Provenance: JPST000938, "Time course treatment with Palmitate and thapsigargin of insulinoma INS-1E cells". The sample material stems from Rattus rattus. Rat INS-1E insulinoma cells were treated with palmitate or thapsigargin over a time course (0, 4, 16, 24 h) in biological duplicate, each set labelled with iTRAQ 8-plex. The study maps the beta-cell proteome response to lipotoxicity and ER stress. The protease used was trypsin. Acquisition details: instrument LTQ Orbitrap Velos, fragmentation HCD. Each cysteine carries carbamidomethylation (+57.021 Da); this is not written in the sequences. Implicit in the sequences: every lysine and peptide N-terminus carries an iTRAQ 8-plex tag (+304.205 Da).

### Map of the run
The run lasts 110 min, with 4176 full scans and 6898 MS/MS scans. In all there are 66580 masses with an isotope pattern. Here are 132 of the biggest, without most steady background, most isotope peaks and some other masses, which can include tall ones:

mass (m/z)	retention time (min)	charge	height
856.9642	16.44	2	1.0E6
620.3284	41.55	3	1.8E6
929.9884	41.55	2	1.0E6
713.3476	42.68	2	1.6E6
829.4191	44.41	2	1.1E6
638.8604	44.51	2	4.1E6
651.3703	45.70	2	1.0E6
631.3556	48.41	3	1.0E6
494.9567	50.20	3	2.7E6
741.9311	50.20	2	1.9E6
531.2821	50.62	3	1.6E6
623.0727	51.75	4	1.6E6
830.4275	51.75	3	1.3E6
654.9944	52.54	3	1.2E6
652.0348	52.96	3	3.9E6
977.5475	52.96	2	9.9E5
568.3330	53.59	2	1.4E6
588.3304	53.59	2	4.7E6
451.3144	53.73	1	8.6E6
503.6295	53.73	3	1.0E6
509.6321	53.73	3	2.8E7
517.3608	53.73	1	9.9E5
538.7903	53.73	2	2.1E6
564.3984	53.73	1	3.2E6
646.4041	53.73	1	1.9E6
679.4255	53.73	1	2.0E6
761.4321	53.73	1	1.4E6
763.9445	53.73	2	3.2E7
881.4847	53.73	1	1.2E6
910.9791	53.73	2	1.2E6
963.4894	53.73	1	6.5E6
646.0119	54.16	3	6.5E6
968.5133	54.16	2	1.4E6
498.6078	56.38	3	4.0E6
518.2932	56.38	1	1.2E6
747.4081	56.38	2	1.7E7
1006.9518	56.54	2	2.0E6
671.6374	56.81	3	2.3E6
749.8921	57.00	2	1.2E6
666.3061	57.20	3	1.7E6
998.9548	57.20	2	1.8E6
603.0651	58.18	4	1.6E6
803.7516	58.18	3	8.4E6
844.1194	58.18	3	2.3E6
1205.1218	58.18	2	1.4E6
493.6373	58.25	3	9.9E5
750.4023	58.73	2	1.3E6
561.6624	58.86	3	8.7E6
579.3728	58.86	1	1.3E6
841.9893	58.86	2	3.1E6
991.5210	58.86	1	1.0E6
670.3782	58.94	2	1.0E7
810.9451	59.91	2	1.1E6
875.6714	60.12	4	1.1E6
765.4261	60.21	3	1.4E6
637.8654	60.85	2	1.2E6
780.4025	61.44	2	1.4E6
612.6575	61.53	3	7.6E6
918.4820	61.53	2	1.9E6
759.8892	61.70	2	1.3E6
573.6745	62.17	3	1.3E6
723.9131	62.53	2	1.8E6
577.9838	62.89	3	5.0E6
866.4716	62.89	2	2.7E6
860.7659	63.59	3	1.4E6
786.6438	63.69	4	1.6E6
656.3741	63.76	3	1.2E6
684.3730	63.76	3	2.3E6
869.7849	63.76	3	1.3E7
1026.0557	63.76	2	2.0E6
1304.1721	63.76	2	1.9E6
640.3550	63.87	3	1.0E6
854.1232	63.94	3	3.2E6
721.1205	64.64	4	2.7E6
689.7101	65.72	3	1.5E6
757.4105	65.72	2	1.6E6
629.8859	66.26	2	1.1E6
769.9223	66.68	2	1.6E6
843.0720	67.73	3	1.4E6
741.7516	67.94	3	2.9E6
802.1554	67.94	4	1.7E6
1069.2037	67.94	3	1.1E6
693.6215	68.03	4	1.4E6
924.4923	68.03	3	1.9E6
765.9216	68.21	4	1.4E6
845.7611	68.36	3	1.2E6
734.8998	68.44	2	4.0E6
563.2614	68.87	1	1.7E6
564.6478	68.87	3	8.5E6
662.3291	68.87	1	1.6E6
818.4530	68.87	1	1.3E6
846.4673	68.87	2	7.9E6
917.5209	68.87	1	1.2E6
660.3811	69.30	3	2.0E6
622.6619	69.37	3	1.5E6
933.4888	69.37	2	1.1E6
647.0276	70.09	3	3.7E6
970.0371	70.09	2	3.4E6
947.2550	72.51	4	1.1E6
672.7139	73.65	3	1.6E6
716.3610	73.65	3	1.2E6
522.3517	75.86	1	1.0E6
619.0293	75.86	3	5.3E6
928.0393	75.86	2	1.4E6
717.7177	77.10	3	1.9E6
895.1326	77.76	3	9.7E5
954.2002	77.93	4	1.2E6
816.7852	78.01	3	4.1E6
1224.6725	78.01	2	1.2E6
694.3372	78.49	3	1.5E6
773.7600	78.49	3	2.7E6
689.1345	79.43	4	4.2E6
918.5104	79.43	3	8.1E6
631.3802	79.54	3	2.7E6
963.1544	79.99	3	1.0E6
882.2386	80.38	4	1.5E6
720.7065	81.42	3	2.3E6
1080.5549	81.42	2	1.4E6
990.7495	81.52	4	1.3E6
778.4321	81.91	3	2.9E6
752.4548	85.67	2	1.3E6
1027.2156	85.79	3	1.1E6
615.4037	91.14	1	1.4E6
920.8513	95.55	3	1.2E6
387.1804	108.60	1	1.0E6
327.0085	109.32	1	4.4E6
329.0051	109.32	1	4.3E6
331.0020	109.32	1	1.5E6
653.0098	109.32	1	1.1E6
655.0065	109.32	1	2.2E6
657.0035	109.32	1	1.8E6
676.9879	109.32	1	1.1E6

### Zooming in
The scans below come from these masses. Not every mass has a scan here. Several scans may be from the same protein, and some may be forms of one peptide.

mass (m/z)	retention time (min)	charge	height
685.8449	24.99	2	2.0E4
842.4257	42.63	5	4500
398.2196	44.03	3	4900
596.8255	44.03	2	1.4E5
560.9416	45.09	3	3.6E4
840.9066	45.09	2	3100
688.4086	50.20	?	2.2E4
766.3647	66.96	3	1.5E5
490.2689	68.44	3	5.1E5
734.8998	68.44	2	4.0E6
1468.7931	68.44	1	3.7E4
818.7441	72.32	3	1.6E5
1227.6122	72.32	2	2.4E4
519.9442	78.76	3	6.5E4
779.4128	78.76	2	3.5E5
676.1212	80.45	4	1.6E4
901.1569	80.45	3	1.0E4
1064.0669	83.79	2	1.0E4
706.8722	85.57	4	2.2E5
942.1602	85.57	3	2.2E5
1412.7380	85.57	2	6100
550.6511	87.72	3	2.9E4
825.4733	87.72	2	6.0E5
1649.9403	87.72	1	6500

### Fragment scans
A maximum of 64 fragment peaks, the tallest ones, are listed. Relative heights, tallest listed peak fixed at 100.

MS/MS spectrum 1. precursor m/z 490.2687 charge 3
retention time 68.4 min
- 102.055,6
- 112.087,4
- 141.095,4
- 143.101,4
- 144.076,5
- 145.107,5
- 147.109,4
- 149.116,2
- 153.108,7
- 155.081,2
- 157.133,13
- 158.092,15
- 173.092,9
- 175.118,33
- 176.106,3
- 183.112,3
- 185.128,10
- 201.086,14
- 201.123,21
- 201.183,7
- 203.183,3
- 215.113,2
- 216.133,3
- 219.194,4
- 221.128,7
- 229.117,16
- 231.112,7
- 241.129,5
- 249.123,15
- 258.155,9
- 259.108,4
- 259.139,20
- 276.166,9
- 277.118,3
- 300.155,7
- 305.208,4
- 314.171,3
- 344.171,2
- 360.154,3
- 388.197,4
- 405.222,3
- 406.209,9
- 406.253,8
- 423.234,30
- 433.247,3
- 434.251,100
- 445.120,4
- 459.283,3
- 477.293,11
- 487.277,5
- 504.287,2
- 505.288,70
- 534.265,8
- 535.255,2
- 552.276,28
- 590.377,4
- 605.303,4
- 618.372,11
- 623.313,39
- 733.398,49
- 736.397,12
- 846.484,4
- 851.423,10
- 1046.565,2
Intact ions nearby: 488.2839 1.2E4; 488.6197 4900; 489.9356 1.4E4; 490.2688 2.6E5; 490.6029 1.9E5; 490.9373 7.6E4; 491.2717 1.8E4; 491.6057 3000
Suggested sequence: EALDLAEFTR
P(correct): 99%
Protein: FUN14 domain-containing protein 2 (Fundc2, A0ABK0L7N0, Rattus norvegicus)
Ion assignments: 175.118 (y1); 276.166 (y2); 423.234 (y3); 552.276 (y4); 623.313 (y5); 736.397 (y6); 851.423 (y7); 434.251 (b1); 505.288 (b2); 618.372 (b3); 733.398 (b4); 846.484 (b5); 1046.565 (b7); 158.092 (y1-NH3); 258.155 (y2-H2O); 259.139 (y2-NH3); 405.222 (y3-H2O); 406.209 (y3-NH3); 534.265 (y4-H2O); 535.255 (y4-NH3); 605.303 (y5-H2O); 487.277 (b2-H2O); 477.293 (a2); 590.377 (a3); 157.133 (int. AL-CO); 173.092 (int. AE-CO); 185.128 (int. AL); 201.086 (int. AE); 201.123 (int. LD-CO); 221.128 (int. FT-CO); 229.117 (int. LD); 231.112 (int. FT-H2O); 249.123 (int. FT); 259.108 (int. EF-H2O); 277.118 (int. EF); 300.155 (int. ALD); 314.171 (int. LAE); 102.055 (immonium E); 112.087 (immonium R-NH3); 305.208 (cleaved tag)

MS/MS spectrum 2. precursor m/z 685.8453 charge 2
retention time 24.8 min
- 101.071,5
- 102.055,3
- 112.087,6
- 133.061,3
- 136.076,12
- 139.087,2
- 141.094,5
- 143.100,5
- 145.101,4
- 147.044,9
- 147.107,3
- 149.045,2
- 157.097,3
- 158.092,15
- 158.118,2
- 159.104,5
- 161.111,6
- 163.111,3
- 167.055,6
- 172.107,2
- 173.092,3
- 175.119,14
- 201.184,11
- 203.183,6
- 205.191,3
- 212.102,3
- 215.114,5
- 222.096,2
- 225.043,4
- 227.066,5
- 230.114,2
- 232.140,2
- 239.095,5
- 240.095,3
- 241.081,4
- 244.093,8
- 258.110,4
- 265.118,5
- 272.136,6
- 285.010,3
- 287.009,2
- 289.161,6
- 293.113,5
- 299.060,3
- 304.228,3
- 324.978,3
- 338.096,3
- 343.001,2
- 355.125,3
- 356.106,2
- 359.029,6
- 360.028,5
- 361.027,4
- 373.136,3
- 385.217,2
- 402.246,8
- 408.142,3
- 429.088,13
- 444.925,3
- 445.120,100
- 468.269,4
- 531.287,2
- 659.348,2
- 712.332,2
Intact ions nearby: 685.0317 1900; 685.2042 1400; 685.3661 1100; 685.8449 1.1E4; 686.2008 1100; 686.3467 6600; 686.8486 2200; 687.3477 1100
Suggested sequence: YEDQELGGR
P(correct): 99%
Protein: Tyrosine-protein kinase BAZ1B (Baz1b, A6J0E2, Rattus norvegicus)
Ion assignments: 175.119 (y1); 232.140 (y2); 289.161 (y3); 402.246 (y4); 531.287 (y5); 659.348 (y6); 468.269 (b1); 712.332 (b3); 158.092 (y1-NH3); 215.114 (y2-NH3); 272.136 (y3-NH3); 385.217 (y4-NH3); 355.125 (int. EDQ-H2O); 373.136 (int. EDQ); 101.071 (immonium Q); 102.055 (immonium E); 112.087 (immonium R-NH3); 136.076 (immonium Y)

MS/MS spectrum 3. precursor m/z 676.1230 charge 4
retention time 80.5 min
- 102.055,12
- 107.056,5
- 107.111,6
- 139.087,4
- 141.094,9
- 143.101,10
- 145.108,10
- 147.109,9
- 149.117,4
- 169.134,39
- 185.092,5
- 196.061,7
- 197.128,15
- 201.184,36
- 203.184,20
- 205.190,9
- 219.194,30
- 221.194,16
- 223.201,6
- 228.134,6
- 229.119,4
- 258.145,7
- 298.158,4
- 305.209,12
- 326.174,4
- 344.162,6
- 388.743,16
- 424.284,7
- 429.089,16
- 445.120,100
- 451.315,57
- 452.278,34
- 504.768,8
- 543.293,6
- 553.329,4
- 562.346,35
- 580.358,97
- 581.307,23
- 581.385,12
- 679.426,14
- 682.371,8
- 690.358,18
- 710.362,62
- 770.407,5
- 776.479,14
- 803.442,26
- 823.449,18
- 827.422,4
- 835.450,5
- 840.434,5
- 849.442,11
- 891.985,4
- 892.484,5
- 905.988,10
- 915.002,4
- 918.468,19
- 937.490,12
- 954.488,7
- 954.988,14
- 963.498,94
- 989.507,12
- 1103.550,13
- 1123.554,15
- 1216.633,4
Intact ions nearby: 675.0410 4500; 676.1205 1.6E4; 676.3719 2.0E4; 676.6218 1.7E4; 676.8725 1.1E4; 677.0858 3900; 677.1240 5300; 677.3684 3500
Suggested sequence: FEELNADLFRGTLDPVEK
P(correct): 99%
Protein: Heat shock cognate 71 kDa protein (Hspa8, P63018, Rattus norvegicus)
Ion assignments: 451.315 (y1); 580.358 (y2); 679.426 (y3); 776.479 (y4); 388.743 (y4++); 553.329 (y7++); 452.278 (b1); 710.362 (b3); 823.449 (b4); 937.490 (b5); 1123.554 (b7); 770.407 (b10++); 849.442 (b12++); 905.988 (b13++); 963.498 (b14++); 562.346 (y2-H2O); 840.434 (b12-H2O++); 954.488 (b14-H2O++); 954.988 (b14-NH3++); 424.284 (a1); 682.371 (a3); 169.134 (int. PV-CO); 197.128 (int. PV); 228.134 (int. LN); 229.119 (int. DL); 326.174 (int. LDP); 102.055 (immonium E); 305.209 (cleaved tag)

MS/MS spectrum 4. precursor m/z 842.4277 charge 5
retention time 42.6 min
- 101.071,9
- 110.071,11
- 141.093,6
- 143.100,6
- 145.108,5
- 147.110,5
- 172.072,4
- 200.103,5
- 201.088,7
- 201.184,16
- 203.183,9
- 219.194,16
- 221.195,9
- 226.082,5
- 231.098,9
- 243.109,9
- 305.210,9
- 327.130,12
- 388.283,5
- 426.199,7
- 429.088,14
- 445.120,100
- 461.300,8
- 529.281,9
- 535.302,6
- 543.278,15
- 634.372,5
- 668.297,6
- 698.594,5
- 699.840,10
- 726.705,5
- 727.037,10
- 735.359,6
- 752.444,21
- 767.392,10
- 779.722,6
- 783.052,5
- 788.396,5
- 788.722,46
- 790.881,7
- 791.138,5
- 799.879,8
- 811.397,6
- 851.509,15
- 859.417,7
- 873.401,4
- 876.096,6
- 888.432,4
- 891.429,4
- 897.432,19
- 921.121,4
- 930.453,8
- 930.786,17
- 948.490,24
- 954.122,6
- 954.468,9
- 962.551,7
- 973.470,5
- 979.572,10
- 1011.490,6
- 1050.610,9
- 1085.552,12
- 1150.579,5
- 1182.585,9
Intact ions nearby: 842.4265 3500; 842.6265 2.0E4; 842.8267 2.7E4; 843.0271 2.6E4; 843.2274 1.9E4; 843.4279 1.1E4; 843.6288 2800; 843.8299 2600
Suggested sequence: TEVAAGDHPTDAEM(+15.99)KGEPNNVAGNQAQVKTEA
P(correct): 90%
Protein: Peptidyl-prolyl cis-trans isomerase FKBP4 (Fkbp4, Q9QVC8, Rattus norvegicus)
Ion assignments: 752.444 (y4); 851.509 (y5); 979.572 (y6); 1050.610 (y7); 535.302 (b2); 634.372 (b3); 948.490 (b7); 1085.552 (b8); 543.278 (b8++); 1182.585 (b9); 699.840 (b11++); 735.359 (b12++); 799.879 (b13++); 873.401 (b14++); 726.705 (b15+++); 788.722 (b17+++); 201.088 (y2-H2O); 962.551 (y6-NH3); 790.881 (b13-H2O++); 200.103 (int. AAG); 243.109 (int. AGN); 101.071 (immonium Q); 110.071 (immonium H); 305.210 (cleaved tag); 727.037 (b15+++ 13C)

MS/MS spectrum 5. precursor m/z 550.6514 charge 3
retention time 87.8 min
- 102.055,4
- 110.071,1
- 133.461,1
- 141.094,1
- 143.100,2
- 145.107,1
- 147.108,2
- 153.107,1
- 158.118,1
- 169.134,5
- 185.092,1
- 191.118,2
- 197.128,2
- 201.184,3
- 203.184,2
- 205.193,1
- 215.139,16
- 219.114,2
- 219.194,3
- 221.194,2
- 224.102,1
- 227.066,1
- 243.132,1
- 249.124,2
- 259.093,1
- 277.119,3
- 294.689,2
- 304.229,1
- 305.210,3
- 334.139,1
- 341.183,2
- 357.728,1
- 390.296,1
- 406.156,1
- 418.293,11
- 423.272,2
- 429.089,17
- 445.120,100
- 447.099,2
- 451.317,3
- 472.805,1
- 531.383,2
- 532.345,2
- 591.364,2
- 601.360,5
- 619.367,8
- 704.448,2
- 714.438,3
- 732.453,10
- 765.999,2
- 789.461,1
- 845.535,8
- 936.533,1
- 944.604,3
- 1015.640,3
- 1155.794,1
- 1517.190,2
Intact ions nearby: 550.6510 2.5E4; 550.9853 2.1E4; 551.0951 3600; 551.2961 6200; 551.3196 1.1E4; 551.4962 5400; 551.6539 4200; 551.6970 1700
Suggested sequence: LGGSLIVAFEGSPV
P(correct): 99%
Protein: Destrin (Dstn, Q7M0E3, Rattus norvegicus)
Ion assignments: 215.139 (y2); 418.293 (b1); 619.367 (b4); 732.453 (b5); 845.535 (b6); 944.604 (b7); 1015.640 (b8); 197.128 (y2-H2O); 341.183 (y4-H2O); 601.360 (b4-H2O); 714.438 (b5-H2O); 390.296 (a1); 704.448 (a5); 334.139 (int. FEG); 102.055 (immonium E); 305.210 (cleaved tag)

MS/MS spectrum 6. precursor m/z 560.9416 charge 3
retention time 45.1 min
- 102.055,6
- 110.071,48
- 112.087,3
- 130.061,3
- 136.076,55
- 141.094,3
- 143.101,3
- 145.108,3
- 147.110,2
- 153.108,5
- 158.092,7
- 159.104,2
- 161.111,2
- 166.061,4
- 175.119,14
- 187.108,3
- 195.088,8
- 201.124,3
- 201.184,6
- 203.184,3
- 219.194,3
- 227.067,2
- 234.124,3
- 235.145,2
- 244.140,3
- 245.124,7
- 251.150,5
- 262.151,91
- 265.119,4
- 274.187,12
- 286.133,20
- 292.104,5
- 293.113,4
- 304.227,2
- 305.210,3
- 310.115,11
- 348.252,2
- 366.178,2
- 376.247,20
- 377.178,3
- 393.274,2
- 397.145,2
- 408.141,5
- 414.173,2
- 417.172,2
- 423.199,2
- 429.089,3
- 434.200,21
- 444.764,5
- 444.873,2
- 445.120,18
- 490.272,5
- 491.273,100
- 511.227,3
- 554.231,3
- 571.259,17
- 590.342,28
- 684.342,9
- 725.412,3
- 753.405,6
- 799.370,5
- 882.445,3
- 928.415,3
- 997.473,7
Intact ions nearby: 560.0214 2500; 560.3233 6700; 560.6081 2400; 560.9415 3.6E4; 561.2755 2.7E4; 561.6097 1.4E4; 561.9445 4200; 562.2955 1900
Suggested sequence: ADVYEDIHGDSR
P(correct): 99%
Protein: Splicing factor, arginine/serine-rich 14 (Predicted) (Sugp2, A6KA71, Rattus norvegicus)
Ion assignments: 175.119 (y1); 262.151 (y2); 377.178 (y3); 434.200 (y4); 571.259 (y5); 286.133 (y5++); 684.342 (y6); 799.370 (y7); 928.415 (y8); 376.247 (b1); 491.273 (b2); 590.342 (b3); 753.405 (b4); 882.445 (b5); 997.473 (b6); 158.092 (y1-NH3); 244.140 (y2-H2O); 245.124 (y2-NH3); 417.172 (y4-NH3); 554.231 (y5-NH3); 348.252 (a1); 725.412 (a4); 195.088 (int. HG); 251.150 (int. IH); 265.119 (int. YE-CO); 293.113 (int. YE); 310.115 (int. HGD); 366.178 (int. DIH); 397.145 (int. HGDS); 408.141 (int. YED); 423.199 (int. DIHG); 102.055 (immonium E); 110.071 (immonium H); 112.087 (immonium R-NH3); 136.076 (immonium Y); 305.210 (cleaved tag)

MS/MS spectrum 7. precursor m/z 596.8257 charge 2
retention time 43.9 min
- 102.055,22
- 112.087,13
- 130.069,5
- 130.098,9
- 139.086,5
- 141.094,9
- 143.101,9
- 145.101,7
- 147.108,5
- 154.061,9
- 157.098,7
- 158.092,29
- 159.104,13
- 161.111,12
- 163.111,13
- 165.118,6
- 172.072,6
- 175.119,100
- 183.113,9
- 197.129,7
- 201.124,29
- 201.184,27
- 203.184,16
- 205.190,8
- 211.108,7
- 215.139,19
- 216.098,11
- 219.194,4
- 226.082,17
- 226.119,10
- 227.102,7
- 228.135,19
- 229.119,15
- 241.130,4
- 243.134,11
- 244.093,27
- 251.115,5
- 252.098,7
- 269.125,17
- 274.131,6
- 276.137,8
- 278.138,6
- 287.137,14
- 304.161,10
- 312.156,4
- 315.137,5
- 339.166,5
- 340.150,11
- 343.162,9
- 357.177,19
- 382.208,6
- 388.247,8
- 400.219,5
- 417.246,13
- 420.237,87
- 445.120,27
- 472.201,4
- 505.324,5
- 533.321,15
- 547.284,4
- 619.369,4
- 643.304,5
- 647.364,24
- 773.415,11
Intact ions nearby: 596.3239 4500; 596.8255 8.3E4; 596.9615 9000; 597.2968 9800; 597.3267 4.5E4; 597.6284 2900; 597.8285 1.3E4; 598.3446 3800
Suggested sequence: DLNELER
P(correct): 99%
Protein: Threonine aldolase 1 (Tha1, M0R6H1, Rattus norvegicus)
Ion assignments: 175.119 (y1); 304.161 (y2); 417.246 (y3); 773.415 (y6); 420.237 (b1); 533.321 (b2); 647.364 (b3); 158.092 (y1-NH3); 287.137 (y2-NH3); 400.219 (y3-NH3); 643.304 (y5-NH3); 505.324 (a2); 619.369 (a3); 339.166 (int. LNE-H2O); 357.177 (int. LNE); 102.055 (immonium E); 112.087 (immonium R-NH3)

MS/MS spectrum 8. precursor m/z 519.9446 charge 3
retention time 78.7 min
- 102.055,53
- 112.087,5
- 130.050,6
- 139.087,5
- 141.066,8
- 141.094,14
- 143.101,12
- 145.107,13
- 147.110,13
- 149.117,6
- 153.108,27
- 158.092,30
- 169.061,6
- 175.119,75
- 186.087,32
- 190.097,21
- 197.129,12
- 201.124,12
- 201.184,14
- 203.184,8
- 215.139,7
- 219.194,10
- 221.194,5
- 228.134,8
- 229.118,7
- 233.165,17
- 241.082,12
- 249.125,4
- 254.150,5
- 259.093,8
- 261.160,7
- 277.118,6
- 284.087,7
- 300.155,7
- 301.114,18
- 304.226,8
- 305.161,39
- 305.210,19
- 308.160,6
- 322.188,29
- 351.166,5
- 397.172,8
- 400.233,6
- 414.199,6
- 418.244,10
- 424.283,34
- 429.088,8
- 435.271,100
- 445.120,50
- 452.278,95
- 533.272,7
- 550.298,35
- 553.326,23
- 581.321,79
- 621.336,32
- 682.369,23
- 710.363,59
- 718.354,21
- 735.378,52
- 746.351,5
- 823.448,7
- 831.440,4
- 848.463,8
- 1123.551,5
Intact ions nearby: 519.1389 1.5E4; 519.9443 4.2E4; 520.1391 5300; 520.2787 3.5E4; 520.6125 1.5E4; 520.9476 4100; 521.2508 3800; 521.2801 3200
Compared with scan 3, the neutral mass is about 1143.65 Da lighter. Shared peaks include that scan's b1, b3, b4 and b7.
Suggested sequence: FEELNADLFR
P(correct): 99%
Protein: Heat shock cognate 71 kDa protein (Hspa8, P63018, Rattus norvegicus) (or a close relative)
Ion assignments: 175.119 (y1); 322.188 (y2); 435.271 (y3); 550.298 (y4); 621.336 (y5); 735.378 (y6); 848.463 (y7); 452.278 (b1); 581.321 (b2); 710.363 (b3); 823.448 (b4); 1123.551 (b7); 158.092 (y1-NH3); 305.161 (y2-NH3); 418.244 (y3-NH3); 533.272 (y4-NH3); 718.354 (y6-NH3); 831.440 (y7-NH3); 424.283 (a1); 553.326 (a2); 682.369 (a3); 186.087 (int. NA); 201.124 (int. DL-CO); 228.134 (int. LN); 229.118 (int. DL); 233.165 (int. LF-CO); 241.082 (int. EE-H2O); 259.093 (int. EE); 261.160 (int. LF); 300.155 (int. ADL); 301.114 (int. NAD); 414.199 (int. LNAD); 102.055 (immonium E); 112.087 (immonium R-NH3); 305.210 (cleaved tag)

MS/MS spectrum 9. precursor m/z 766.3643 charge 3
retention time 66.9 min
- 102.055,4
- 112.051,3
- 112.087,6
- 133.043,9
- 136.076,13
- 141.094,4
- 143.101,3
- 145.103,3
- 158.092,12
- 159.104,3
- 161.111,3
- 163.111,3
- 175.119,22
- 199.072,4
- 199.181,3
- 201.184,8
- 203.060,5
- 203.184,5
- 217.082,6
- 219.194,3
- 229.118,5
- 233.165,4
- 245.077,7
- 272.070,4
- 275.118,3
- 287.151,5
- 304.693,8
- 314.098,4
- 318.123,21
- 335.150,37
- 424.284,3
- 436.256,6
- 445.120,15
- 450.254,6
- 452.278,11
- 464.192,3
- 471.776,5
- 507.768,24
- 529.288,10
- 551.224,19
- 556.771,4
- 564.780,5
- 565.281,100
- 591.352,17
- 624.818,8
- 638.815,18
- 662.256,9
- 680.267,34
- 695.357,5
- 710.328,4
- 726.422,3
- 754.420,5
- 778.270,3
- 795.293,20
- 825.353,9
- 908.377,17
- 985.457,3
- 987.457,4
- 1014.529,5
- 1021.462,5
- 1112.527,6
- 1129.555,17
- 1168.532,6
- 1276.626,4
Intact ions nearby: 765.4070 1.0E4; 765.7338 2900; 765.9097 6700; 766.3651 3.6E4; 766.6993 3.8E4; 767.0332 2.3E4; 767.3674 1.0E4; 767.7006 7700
Suggested sequence: FRYQDDFLLDESECR
P(correct): 99%
Protein: Serine/threonine-protein kinase DCLK1 (Dclk1, A0A8I5ZWQ8, Rattus norvegicus)
Ion assignments: 175.119 (y1); 335.150 (y2); 464.192 (y3); 551.224 (y4); 680.267 (y5); 795.293 (y6); 908.377 (y7); 1021.462 (y8); 1168.532 (y9); 452.278 (b1); 304.693 (b2++); 450.254 (b4++); 1014.529 (b5); 507.768 (b5++); 1129.555 (b6); 565.281 (b6++); 1276.626 (b7); 638.815 (b7++); 695.357 (b8++); 158.092 (y1-NH3); 318.123 (y2-NH3); 662.256 (y5-H2O); 778.270 (y6-NH3); 591.352 (b2-NH3); 754.420 (b3-NH3); 1112.527 (b6-NH3); 556.771 (b6-NH3++); 424.284 (a1); 199.072 (int. ES-H2O); 217.082 (int. ES); 229.118 (int. LD); 245.077 (int. DE); 102.055 (immonium E); 112.087 (immonium R-NH3); 133.043 (immonium C(cam)); 136.076 (immonium Y)

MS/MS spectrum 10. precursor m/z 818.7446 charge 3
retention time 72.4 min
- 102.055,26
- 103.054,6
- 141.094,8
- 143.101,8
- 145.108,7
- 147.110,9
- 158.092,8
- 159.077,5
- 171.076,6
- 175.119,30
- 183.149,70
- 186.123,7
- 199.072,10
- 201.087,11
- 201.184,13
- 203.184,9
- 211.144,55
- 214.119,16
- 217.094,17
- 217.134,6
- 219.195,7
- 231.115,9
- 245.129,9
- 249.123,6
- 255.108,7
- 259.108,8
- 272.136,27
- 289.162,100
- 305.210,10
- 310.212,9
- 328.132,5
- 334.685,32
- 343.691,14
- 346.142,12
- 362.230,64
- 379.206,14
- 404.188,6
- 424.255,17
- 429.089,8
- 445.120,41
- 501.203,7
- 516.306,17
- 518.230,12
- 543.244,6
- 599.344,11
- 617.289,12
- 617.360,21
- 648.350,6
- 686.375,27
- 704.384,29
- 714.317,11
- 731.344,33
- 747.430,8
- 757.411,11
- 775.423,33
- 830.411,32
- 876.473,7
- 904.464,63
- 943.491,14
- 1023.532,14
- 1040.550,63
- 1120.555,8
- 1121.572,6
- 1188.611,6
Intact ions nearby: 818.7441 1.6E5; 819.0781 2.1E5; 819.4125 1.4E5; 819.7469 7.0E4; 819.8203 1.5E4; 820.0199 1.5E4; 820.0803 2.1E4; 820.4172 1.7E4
Suggested sequence: GPGTSAEFSEFPLVNVNDNR
P(correct): 99%
Protein: Zinc finger protein 148 (Znf148, Q62806, Rattus norvegicus)
Ion assignments: 175.119 (y1); 289.162 (y2); 404.188 (y3); 518.230 (y4); 617.289 (y5); 731.344 (y6); 830.411 (y7); 943.491 (y8); 1040.550 (y9); 362.230 (b1); 516.306 (b3); 617.360 (b4); 704.384 (b5); 775.423 (b6); 904.464 (b7); 158.092 (y1-NH3); 272.136 (y2-NH3); 501.203 (y4-NH3); 714.317 (y6-NH3); 1023.532 (y9-NH3); 599.344 (b4-H2O); 686.375 (b5-H2O); 757.411 (b6-H2O); 1120.555 (b9-H2O); 747.430 (a6); 876.473 (a7); 159.077 (int. GT); 183.149 (int. PL-CO); 186.123 (int. VN-CO); 201.087 (int. AE); 211.144 (int. PL); 214.119 (int. VN); 217.134 (int. FP-CO); 245.129 (int. FP); 310.212 (int. PLV); 424.255 (int. PLVN); 543.244 (int. PGTSAE); 102.055 (immonium E); 305.210 (cleaved tag); 1121.572 (b9-H2O 13C)

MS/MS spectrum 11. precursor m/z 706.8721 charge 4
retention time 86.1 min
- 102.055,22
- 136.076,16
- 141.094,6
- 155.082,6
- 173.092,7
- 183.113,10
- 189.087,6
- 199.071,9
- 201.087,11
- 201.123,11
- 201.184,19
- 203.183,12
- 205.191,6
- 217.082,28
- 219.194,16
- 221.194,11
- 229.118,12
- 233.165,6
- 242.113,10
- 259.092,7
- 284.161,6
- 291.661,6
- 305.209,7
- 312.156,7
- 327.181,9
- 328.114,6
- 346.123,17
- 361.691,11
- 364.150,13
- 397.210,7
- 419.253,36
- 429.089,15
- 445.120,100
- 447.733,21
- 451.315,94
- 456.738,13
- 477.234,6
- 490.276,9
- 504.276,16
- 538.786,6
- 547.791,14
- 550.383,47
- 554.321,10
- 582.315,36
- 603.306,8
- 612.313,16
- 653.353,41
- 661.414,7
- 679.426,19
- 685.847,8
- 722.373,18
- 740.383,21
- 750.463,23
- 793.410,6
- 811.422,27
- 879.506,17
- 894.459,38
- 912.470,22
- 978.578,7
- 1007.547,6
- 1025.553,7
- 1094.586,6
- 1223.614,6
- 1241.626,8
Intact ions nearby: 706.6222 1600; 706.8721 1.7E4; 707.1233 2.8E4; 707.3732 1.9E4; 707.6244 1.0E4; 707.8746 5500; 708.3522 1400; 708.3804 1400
Suggested sequence: NYASATLSEFLSEEVEAEVK
P(correct): 99%
Protein: Nucleolar protein 58 (Nop58, Q9QZ86, Rattus norvegicus)
Ion assignments: 451.315 (y1); 550.383 (y2); 679.426 (y3); 750.463 (y4); 879.506 (y5); 978.578 (y6); 419.253 (b1); 582.315 (b2); 653.353 (b3); 740.383 (b4); 811.422 (b5); 912.470 (b6); 1025.553 (b7); 1241.626 (b9); 661.414 (y3-H2O); 722.373 (b4-H2O); 793.410 (b5-H2O); 894.459 (b6-H2O); 1094.586 (b8-H2O); 1223.614 (b9-H2O); 155.082 (int. AT-H2O); 173.092 (int. AT); 183.113 (int. LS-H2O); 189.087 (int. SE-CO); 199.071 (int. SE-H2O); 201.087 (int. EA); 201.123 (int. LS); 217.082 (int. SE); 229.118 (int. EV); 259.092 (int. EE); 328.114 (int. SEE-H2O); 346.123 (int. SEE); 364.150 (int. SEF); 477.234 (int. LSEF); 102.055 (immonium E); 136.076 (immonium Y); 305.209 (cleaved tag)

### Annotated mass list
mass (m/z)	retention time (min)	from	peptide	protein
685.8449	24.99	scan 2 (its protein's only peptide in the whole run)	YEDQELGGR	Baz1b (rests on one peptide)
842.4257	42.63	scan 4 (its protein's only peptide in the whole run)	TEVAAGDHPTDAEM(+15.99)KGEPNNVAGNQAQVKTEA	Fkbp4 (rests on one peptide)
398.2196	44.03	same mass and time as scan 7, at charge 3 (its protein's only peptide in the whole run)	DLNELER	Tha1 (rests on one peptide)
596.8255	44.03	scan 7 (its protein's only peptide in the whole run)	DLNELER	Tha1 (rests on one peptide)
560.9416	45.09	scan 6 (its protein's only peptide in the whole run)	ADVYEDIHGDSR	Sugp2 (rests on one peptide)
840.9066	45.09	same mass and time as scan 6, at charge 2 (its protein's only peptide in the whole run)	ADVYEDIHGDSR	Sugp2 (rests on one peptide)
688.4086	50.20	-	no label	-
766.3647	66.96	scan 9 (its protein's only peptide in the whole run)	FRYQDDFLLDESECR	Dclk1 (rests on one peptide)
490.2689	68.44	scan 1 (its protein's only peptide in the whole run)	EALDLAEFTR	Fundc2 (rests on one peptide)
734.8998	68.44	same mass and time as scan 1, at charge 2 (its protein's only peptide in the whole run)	EALDLAEFTR	Fundc2 (rests on one peptide)
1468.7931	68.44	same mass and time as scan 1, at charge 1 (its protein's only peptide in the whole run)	EALDLAEFTR	Fundc2 (rests on one peptide)
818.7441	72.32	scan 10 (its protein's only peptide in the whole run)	GPGTSAEFSEFPLVNVNDNR	Znf148 (rests on one peptide)
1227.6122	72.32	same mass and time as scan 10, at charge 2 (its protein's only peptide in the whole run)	GPGTSAEFSEFPLVNVNDNR	Znf148 (rests on one peptide)
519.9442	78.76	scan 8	FEELNADLFR	Hspa8 (or a close relative)
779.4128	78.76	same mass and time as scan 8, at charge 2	FEELNADLFR	Hspa8 (or a close relative)
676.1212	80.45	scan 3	FEELNADLFRGTLDPVEK	Hspa8
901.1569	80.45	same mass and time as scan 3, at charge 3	FEELNADLFRGTLDPVEK	Hspa8
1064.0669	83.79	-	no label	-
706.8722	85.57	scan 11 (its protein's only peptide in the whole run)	NYASATLSEFLSEEVEAEVK	Nop58 (rests on one peptide)
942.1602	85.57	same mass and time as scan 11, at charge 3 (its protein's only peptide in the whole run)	NYASATLSEFLSEEVEAEVK	Nop58 (rests on one peptide)
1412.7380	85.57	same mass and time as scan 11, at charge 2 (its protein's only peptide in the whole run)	NYASATLSEFLSEEVEAEVK	Nop58 (rests on one peptide)
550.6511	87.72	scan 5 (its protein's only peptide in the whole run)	LGGSLIVAFEGSPV	Dstn (rests on one peptide)
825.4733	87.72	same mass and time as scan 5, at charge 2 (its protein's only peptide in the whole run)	LGGSLIVAFEGSPV	Dstn (rests on one peptide)
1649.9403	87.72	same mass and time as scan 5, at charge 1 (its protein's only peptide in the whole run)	LGGSLIVAFEGSPV	Dstn (rests on one peptide)

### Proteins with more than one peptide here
- Scans 3 and 8: 2 peptides of Heat shock cognate 71 kDa protein (Hspa8, P63018, Rattus norvegicus). These scans cover residues 302-319 of its 646 residues. 1 of the peptides could also come from a close relative.